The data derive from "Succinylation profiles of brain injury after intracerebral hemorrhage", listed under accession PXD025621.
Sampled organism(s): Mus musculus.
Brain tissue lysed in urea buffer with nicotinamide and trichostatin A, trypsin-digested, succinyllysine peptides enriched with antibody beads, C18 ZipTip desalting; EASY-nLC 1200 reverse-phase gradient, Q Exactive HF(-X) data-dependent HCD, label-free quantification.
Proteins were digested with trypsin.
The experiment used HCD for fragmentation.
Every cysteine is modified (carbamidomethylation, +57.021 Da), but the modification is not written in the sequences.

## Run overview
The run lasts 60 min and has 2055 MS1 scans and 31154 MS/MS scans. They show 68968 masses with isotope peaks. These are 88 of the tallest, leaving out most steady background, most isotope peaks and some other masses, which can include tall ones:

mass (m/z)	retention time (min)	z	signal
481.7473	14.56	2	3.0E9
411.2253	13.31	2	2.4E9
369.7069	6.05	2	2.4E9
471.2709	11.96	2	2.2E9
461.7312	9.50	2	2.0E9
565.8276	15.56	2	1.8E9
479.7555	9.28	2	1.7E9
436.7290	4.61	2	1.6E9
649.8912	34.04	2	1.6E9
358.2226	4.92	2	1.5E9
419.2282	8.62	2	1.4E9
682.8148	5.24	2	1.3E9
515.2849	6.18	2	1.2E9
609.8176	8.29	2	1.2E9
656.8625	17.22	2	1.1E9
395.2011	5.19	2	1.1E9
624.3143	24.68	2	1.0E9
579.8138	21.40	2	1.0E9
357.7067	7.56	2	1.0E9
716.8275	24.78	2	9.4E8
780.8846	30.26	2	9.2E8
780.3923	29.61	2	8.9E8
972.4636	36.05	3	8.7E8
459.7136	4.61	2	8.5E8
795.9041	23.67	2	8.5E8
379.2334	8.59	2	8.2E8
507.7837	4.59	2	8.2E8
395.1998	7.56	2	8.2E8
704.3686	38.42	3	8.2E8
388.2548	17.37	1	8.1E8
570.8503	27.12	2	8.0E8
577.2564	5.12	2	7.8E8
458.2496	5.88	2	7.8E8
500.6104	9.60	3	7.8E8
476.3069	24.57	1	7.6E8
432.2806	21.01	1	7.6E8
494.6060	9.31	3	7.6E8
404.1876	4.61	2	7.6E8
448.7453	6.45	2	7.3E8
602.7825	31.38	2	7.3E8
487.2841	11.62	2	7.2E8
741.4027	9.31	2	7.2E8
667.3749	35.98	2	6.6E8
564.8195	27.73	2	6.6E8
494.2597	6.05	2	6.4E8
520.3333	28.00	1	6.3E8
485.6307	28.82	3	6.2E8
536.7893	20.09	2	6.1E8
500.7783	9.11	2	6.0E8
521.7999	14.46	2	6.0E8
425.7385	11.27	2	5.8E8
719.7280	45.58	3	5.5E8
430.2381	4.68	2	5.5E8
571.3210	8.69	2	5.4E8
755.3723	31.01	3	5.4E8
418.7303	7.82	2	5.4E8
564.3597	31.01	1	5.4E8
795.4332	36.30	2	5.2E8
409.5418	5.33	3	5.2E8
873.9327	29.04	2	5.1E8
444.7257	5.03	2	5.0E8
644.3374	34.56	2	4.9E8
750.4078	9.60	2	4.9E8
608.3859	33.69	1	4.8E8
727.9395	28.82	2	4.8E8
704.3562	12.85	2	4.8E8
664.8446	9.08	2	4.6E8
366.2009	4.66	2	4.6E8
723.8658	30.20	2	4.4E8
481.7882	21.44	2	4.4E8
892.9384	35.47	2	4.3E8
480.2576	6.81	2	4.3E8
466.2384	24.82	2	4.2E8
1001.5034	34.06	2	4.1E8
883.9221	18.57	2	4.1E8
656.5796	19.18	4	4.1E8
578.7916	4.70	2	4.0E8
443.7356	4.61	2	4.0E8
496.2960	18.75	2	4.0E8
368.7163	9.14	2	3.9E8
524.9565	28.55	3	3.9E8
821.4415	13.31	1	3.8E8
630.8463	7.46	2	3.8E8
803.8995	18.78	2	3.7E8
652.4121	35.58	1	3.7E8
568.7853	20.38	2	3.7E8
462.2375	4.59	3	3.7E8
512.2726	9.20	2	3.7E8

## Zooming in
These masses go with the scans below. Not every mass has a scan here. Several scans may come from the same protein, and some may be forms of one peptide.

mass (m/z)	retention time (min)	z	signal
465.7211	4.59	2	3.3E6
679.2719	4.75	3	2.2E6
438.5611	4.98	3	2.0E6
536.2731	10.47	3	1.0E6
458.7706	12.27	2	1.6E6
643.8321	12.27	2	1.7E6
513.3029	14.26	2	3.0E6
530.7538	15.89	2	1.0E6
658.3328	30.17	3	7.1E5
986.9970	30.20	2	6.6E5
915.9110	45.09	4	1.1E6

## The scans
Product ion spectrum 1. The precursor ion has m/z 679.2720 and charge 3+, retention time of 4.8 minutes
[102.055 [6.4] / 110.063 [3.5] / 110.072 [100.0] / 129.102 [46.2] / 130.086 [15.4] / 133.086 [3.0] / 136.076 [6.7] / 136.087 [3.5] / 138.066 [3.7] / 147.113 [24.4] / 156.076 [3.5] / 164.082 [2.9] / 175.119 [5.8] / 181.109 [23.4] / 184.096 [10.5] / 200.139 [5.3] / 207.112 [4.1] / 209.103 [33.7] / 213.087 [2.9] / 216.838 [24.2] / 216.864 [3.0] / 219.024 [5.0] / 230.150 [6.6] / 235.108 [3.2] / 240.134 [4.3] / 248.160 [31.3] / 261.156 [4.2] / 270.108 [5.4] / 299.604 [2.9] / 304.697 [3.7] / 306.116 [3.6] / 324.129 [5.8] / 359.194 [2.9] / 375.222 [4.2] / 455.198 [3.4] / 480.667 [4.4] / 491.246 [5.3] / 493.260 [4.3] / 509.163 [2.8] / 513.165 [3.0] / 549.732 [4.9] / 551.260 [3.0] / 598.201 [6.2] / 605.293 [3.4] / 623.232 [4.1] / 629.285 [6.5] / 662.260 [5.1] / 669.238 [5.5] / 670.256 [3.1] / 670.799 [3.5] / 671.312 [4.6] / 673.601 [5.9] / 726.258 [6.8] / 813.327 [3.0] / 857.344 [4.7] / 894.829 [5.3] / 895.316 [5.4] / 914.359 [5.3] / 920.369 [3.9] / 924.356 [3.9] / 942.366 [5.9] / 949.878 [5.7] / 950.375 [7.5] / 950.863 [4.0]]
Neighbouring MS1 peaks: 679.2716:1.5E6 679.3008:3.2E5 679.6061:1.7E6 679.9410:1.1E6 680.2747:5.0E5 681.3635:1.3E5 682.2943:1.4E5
Fragment matches:
- imm. E, 102.055
- imm. H, 110.072
- y_1-H2O, 129.102
- y_1-NH3, 130.086
- y_1, 147.113
- a_2, 181.109
- b_2, 209.103
- internal PD, 213.087
- y_2-H2O, 230.150
- y_2, 248.160
- internal GPD, 270.108
- b_5(2+), 299.604
- b_3-H2O, 306.116
- b_3, 324.129
- y_3-H2O, 359.194
- y_5, 491.246
- y_11(2+), 549.732
- b_5, 598.201
- y_6, 605.293
- b_12(2+), 623.232
- b_6, 669.238
- precursor-NH3(3+), 673.601
- b_7, 726.258
- b_18(2+), 894.829
- y_18(2+), 914.359
- y_9-H2O, 924.356
- y_9, 942.366
- y_19(2+), 949.878
- y_19(2+) isotope, 950.375
Peptide candidates:
1. HADNCAGPDGVEGENGGETK plus a sodium ion in place of a proton (+21.982 Da), site not determined | strong

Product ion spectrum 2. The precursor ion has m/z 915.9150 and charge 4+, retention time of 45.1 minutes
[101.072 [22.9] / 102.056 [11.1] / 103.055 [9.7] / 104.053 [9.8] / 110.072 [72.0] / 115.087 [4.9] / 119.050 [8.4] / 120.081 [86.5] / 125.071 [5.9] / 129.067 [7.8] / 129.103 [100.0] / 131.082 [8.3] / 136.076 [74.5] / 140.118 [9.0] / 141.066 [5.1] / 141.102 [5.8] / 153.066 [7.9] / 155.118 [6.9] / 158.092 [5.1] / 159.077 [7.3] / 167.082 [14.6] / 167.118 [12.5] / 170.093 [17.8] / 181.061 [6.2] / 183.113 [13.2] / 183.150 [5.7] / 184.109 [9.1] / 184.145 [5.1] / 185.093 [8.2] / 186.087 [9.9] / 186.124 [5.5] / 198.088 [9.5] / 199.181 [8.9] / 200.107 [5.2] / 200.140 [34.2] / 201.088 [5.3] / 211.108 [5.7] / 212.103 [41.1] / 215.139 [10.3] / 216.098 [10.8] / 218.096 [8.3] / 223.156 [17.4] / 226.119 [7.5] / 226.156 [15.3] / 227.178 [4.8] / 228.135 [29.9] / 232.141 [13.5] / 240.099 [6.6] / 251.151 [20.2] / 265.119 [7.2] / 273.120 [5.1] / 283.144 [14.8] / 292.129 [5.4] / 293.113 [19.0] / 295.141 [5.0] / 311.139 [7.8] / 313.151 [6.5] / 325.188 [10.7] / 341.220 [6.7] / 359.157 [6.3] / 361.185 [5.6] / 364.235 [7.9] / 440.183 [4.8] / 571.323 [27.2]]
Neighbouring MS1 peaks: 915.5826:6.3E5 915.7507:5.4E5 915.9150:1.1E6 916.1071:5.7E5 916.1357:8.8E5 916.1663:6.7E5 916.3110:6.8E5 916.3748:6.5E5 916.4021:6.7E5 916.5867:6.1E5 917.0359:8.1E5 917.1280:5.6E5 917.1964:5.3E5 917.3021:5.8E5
Fragment matches: none made
Peptide candidates: not identified

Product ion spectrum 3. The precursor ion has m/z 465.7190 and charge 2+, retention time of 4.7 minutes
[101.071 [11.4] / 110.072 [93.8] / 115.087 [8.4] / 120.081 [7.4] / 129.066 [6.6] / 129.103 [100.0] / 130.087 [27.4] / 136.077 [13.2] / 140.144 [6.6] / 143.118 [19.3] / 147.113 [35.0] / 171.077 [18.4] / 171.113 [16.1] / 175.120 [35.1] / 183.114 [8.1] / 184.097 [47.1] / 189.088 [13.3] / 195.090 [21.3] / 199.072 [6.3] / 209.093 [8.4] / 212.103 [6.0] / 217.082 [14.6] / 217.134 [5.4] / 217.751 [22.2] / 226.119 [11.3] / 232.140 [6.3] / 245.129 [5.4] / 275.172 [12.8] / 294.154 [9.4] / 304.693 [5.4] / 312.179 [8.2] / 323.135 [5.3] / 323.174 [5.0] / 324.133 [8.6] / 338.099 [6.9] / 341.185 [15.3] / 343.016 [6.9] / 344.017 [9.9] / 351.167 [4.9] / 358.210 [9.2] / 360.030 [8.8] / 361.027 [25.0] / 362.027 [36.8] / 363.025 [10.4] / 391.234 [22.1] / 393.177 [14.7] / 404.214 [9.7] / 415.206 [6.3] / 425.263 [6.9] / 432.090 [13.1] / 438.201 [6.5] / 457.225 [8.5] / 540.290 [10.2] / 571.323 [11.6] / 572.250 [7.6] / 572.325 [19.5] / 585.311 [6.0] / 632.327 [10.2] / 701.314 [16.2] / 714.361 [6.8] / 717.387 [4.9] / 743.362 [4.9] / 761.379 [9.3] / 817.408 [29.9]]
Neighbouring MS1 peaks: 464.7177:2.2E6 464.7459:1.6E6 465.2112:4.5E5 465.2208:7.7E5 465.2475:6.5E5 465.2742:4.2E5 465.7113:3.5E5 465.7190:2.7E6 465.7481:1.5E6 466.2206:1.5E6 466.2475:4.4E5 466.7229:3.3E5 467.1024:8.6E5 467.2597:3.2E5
Fragment matches:
- imm. H, 110.072
- imm. F, 120.081
- y_1-H2O, 129.103
- y_1-NH3, 130.087
- y_1, 147.113
- a_2, 189.088
- b_2-H2O, 199.072
- b_2, 217.082
- internal EGH, 324.133
- y_3, 391.234
- y_5, 585.311
- y_6, 714.361
Peptide candidates:
1. SEEGHPFK | weak
2. TDEGHPFK | very weak

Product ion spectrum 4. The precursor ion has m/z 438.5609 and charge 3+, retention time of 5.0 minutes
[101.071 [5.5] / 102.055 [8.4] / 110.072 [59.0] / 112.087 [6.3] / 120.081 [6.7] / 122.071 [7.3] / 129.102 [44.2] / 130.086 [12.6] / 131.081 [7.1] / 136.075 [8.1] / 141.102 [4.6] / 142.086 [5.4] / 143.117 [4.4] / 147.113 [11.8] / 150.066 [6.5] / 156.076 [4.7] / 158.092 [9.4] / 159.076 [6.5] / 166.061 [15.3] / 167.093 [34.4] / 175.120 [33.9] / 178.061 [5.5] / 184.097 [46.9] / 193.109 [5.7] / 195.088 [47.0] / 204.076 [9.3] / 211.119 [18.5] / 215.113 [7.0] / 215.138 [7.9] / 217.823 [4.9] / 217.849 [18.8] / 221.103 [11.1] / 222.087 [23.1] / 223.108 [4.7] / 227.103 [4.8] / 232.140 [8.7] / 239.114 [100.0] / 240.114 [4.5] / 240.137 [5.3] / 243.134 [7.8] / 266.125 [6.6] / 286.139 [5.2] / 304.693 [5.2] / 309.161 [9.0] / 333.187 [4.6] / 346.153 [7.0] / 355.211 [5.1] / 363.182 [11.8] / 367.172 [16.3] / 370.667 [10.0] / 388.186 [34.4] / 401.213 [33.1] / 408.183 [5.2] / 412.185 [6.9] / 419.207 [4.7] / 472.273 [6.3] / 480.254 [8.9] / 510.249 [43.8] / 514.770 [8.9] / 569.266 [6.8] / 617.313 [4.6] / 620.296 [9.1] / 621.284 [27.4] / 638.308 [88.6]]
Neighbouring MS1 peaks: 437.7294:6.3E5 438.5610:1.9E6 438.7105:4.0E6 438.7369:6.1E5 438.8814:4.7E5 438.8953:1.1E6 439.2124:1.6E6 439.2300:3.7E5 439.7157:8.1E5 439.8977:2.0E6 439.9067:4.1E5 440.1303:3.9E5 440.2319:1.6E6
Fragment matches:
- imm. Q, 101.071
- imm. E, 102.055
- imm. R-NH3, 112.087
- y_1-NH3, 158.092
- y_1, 175.120
- b_2, 286.139
- y_3, 401.213
- b_4-H2O, 510.249
- y_8(2+), 514.770
Peptide candidates:
1. GK[+100.0160]LEEQKPER | moderate
2. GKLEEQK[+100.0160]PER | very weak

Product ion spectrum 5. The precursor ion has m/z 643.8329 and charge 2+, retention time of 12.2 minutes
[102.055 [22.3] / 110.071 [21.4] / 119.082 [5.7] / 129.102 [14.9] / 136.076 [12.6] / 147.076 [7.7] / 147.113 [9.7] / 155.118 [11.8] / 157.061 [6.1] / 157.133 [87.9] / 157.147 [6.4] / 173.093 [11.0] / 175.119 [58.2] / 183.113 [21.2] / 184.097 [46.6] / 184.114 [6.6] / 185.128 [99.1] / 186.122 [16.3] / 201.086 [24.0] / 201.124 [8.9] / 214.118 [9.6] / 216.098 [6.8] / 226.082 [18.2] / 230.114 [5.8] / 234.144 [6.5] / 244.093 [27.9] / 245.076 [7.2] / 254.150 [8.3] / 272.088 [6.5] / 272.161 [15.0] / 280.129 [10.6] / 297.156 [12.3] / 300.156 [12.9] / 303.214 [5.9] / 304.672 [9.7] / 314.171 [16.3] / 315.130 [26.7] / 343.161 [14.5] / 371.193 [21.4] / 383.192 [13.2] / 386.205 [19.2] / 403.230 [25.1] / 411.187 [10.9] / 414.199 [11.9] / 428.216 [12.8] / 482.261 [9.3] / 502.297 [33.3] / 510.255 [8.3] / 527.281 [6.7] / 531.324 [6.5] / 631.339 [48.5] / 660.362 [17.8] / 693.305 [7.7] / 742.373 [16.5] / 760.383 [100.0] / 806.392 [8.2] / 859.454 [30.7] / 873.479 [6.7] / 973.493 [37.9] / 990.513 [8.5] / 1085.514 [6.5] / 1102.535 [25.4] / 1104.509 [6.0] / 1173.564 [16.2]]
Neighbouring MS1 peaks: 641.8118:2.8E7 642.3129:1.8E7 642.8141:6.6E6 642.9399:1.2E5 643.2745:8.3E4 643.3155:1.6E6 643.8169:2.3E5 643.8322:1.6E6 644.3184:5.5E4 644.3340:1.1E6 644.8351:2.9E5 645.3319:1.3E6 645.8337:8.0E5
Fragment matches:
- imm. E, 102.055
- a_2, 157.133
- internal AE-CO, 173.093
- y_1, 175.119
- b_2, 185.128
- internal NV-CO, 186.122
- internal AE, 201.086
- internal NV, 214.118
- internal EN-CO, 216.098
- internal EN-H2O, 226.082
- internal EN, 244.093
- b_3, 314.171
- internal AEN, 315.130
- internal ENV, 343.161
- y_2-NH3, 386.205
- y_2, 403.230
- b_4-NH3, 411.187
- internal AENV, 414.199
- b_4, 428.216
- y_3, 502.297
- b_5-NH3, 510.255
- b_5, 527.281
- y_4, 631.339
- y_5-H2O, 742.373
- y_5, 760.383
- y_6, 859.454
- y_7, 973.493
- y_8-NH3, 1085.514
- y_8, 1102.535
- y_9, 1173.564
Peptide candidates:
1. IAENVEEVK[+100.0160]R | very strong

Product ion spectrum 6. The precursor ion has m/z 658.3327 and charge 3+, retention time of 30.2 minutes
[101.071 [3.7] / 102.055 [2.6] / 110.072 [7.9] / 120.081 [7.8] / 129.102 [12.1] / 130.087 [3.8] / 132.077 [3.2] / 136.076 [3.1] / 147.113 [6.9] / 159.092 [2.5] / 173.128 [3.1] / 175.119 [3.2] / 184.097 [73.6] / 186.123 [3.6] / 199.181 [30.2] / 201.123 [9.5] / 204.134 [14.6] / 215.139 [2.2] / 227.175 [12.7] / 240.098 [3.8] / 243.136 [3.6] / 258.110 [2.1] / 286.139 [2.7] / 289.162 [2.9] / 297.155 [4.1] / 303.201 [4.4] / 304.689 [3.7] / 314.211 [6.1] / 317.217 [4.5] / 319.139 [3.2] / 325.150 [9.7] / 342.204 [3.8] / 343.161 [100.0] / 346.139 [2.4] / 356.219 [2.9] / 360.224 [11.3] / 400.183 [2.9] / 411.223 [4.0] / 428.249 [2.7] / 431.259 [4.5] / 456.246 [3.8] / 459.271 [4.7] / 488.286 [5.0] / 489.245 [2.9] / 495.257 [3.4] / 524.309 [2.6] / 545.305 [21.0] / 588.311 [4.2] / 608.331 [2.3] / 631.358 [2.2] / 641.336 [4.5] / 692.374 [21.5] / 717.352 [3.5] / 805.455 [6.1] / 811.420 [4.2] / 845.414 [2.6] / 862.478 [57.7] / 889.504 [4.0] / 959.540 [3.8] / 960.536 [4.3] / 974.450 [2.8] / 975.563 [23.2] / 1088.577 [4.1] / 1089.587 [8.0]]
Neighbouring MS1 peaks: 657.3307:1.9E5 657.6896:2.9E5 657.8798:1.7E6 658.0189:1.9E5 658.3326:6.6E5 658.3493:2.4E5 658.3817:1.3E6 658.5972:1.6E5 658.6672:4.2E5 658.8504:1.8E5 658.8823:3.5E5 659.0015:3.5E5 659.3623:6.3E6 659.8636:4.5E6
Fragment matches:
- imm. Q, 101.071
- imm. E, 102.055
- y_1, 175.119
- y_2, 289.162
- a_2, 314.211
- b_2, 342.204
- b_3-H2O, 411.223
- y_4, 459.271
- b_4-H2O, 524.309
- y_5, 588.311
- y_6, 717.352
- y_7, 845.414
- y_8, 974.450
Peptide candidates:
1. LK[+100.0160]SIEQSIEQEEGLNR | strong

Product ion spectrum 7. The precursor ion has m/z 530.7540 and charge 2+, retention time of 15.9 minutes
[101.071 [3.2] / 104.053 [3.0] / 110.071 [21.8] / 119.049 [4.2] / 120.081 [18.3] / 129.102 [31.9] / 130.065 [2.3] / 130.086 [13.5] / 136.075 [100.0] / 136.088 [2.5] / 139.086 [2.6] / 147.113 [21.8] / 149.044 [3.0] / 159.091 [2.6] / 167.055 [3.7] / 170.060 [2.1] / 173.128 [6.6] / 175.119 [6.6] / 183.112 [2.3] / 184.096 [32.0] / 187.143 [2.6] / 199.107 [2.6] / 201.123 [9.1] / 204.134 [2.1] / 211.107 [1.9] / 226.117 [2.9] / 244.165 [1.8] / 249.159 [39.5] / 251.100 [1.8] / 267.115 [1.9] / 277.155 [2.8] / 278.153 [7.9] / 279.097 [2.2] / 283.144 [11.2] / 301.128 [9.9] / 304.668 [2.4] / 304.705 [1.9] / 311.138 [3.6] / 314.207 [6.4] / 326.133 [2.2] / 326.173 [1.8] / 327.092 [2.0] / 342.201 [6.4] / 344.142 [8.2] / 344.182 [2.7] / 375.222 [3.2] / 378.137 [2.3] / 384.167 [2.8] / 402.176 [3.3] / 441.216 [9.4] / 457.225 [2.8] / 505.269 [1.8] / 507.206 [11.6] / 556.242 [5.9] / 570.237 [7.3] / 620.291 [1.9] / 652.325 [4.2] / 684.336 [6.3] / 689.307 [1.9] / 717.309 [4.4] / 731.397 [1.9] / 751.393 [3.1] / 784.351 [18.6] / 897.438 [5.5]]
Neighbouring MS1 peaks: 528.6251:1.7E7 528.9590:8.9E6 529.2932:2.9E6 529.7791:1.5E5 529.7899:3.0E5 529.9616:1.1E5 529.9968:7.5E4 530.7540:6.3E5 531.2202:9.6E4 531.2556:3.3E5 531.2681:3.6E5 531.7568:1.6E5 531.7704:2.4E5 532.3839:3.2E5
Fragment matches:
- imm. M, 104.053
- y_1-H2O, 129.102
- y_1-NH3, 130.086
- imm. Y, 136.075
- y_1, 147.113
- a_2, 249.159
- internal DY-CO, 251.100
- b_2, 277.155
- y_2, 278.153
- internal DY, 279.097
- internal IK[+100.0160]-CO, 314.207
- internal IK[+100.0160], 342.201
- y_5-NH3(2+), 384.167
- y_3, 441.216
- b_3, 505.269
- internal K[+100.0160]DY, 507.206
- y_4, 556.242
- b_4, 620.291
- y_5, 784.351
- y_6, 897.438
Peptide candidates:
1. YIK[+100.0160]DYMK | very strong

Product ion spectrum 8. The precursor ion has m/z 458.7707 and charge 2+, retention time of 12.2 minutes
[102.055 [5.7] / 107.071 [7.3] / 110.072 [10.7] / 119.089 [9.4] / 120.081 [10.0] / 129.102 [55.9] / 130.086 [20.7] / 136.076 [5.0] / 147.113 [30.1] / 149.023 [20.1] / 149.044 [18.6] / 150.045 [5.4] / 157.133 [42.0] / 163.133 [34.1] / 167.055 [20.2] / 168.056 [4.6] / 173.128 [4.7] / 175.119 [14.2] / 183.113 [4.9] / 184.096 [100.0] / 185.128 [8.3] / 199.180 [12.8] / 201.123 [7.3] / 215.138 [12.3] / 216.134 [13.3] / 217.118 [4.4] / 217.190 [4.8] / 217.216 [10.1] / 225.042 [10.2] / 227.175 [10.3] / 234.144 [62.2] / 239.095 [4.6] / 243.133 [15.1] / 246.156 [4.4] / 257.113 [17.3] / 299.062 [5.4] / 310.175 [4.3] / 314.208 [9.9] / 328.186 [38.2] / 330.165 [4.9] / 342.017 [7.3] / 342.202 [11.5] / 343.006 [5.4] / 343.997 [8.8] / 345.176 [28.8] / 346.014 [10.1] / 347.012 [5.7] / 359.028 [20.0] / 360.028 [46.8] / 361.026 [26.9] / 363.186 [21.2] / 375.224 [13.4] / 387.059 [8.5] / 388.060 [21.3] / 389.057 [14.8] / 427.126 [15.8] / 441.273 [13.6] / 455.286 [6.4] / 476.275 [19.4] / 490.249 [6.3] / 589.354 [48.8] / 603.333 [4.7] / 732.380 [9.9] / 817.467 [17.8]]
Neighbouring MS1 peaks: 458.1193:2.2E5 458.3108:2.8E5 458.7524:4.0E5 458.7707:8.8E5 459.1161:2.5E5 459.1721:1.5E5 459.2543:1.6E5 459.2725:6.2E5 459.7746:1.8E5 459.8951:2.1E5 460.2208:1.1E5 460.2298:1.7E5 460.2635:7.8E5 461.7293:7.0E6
Fragment matches:
- imm. E, 102.055
- y_1-H2O, 129.102
- y_1-NH3, 130.086
- y_1, 147.113
- y_2-H2O, 216.134
- y_2-NH3, 217.118
- y_2, 234.144
- b_2-H2O, 310.175
- b_2, 328.186
- internal IES, 330.165
- b_5(2+), 342.202
- y_3-H2O, 345.176
- y_3, 363.186
- b_3, 441.273
- internal K[+100.0160]LI, 455.286
- y_4, 476.275
- y_5, 589.354
- y_6, 817.467
Peptide candidates:
1. VK[+100.0160]LIESK | very strong

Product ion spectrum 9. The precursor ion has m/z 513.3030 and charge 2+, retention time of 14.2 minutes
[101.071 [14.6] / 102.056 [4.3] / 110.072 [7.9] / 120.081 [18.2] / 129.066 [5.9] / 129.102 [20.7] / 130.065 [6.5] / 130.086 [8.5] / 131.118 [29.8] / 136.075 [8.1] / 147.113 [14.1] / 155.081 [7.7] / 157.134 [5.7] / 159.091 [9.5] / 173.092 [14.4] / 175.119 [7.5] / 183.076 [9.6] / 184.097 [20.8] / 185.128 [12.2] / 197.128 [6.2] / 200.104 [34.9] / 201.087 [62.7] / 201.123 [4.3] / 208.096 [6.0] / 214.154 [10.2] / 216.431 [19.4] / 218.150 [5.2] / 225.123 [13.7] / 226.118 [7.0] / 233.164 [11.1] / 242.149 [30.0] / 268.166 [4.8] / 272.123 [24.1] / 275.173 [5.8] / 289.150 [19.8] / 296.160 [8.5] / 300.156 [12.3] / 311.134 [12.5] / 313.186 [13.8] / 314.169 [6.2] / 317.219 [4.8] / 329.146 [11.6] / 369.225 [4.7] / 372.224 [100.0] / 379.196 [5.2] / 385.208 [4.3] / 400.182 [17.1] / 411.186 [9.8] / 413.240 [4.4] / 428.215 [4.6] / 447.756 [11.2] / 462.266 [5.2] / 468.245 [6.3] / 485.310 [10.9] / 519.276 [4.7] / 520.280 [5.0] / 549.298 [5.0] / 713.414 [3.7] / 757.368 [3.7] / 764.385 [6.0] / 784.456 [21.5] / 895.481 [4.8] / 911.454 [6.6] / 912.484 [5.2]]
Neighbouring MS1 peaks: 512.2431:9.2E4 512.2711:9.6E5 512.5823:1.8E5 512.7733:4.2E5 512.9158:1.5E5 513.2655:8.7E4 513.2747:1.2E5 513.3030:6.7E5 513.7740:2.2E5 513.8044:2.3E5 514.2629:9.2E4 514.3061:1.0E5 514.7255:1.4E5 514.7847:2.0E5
Fragment matches:
- imm. Q, 101.071
- y_1-H2O, 129.102
- y_1-NH3, 130.086
- y_1, 147.113
- y_2-NH3, 201.123
- a_2, 214.154
- y_2, 218.150
- b_2-NH3, 225.123
- internal PGA, 226.118
- b_2, 242.149
- internal IPG, 268.166
- y_3, 275.173
- b_3-NH3, 296.160
- b_3, 313.186
- y_4, 372.224
- internal AK[+100.0160]I, 413.240
- internal QAK[+100.0160], 428.215
- y_5, 485.310
- y_6, 713.414
- y_7, 784.456
- y_8-NH3, 895.481
Peptide candidates:
1. IQAK[+100.0160]IPGAK | very strong

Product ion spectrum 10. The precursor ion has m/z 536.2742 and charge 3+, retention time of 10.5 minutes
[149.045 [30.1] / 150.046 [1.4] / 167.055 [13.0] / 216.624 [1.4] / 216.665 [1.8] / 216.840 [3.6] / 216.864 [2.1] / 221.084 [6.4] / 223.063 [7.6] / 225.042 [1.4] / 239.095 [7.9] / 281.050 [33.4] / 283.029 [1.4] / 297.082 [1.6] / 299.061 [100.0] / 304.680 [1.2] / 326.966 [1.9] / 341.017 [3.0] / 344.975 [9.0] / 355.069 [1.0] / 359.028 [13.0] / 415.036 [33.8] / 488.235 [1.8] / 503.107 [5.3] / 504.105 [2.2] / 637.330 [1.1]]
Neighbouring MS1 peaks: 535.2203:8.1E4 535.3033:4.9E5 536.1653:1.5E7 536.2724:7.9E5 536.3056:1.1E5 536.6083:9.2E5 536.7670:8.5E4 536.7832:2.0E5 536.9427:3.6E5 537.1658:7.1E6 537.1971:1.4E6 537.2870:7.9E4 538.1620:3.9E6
Fragment matches:
- y_4, 488.235
- b_5, 637.330
Peptide candidates:
1. K[+100.0160]HSAILASPNPDEK | weak

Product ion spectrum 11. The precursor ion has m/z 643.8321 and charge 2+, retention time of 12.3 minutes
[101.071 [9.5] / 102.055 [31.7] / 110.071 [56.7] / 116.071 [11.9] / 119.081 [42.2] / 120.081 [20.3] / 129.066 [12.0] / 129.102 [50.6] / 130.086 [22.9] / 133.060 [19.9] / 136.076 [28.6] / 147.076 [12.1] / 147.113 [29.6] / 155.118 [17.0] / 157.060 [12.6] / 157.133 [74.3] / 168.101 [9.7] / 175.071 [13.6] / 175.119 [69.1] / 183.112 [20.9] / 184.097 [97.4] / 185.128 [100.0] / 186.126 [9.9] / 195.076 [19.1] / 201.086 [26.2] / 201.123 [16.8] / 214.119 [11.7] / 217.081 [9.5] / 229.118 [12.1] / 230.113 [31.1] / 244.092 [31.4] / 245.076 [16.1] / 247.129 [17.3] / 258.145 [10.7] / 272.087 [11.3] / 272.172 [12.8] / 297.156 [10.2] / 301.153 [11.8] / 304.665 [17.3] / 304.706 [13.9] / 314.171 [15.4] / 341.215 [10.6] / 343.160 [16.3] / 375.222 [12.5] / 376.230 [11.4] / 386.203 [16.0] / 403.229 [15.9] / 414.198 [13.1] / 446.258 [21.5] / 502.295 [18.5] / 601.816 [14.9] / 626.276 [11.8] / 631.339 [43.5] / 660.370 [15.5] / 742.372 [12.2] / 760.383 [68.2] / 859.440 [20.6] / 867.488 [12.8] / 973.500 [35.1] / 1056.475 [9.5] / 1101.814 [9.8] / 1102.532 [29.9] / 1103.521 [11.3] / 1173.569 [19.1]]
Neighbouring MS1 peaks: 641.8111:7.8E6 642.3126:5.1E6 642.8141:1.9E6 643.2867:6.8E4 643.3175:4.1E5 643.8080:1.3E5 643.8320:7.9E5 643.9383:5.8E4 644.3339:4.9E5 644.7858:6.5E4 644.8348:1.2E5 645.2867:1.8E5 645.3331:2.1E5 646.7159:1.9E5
The same precursor as scan 5 and at about the same time. The peaks in common include that scan's y_2, y_3, y_4, y_5, y_6, y_7, y_8 and y_9.
Fragment matches:
- imm. E, 102.055
- a_2, 157.133
- y_1, 175.119
- b_2, 185.128
- b_3, 314.171
- internal ENV, 343.160
- y_2-NH3, 386.203
- y_2, 403.229
- internal AENV, 414.198
- y_3, 502.295
- y_4, 631.339
- y_5-H2O, 742.372
- y_5, 760.383
- y_6, 859.440
- y_7, 973.500
- y_8, 1102.532
- y_9, 1173.569
Peptide candidates:
1. IAENVEEVK[+100.0160]R | very strong

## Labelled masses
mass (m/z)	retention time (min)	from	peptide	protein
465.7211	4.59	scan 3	SEEGHPFK (only a guess)	-
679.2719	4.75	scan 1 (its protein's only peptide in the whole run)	HADNCAGPDGVEGENGGETK with a sodium ion in place of a proton (+21.982 Da); the site is not settled	Ctcf (rests on one peptide)
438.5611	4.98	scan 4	GK[+100.0160]LEEQKPER (site uncertain)	Tpt1
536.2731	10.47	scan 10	K[+100.0160]HSAILASPNPDEK (uncertain)	Stx1a, if the peptide is right
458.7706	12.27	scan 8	VK[+100.0160]LIESK	Txn (or a close relative)
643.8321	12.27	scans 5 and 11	IAENVEEVK[+100.0160]R	Stx1a
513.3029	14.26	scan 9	IQAK[+100.0160]IPGAK	Rtn1
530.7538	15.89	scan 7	YIK[+100.0160]DYMK	Tpt1
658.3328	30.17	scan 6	LK[+100.0160]SIEQSIEQEEGLNR	Stx1a
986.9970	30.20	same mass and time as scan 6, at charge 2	LK[+100.0160]SIEQSIEQEEGLNR	Stx1a
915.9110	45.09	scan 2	not assigned	-

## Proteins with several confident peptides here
- Scans 4 and 7: 2 peptides of Translationally-controlled tumor protein (Tpt1, P63028). These scans cover residues 91-97 and 101-110 of its 172 residues.
- Scans 5, 6 and 11: 2 peptides of Syntaxin-1A (Stx1a, O35526). These scans cover residues 47-56 and 93-108 of its 288 residues. Scan 10 may belong here too.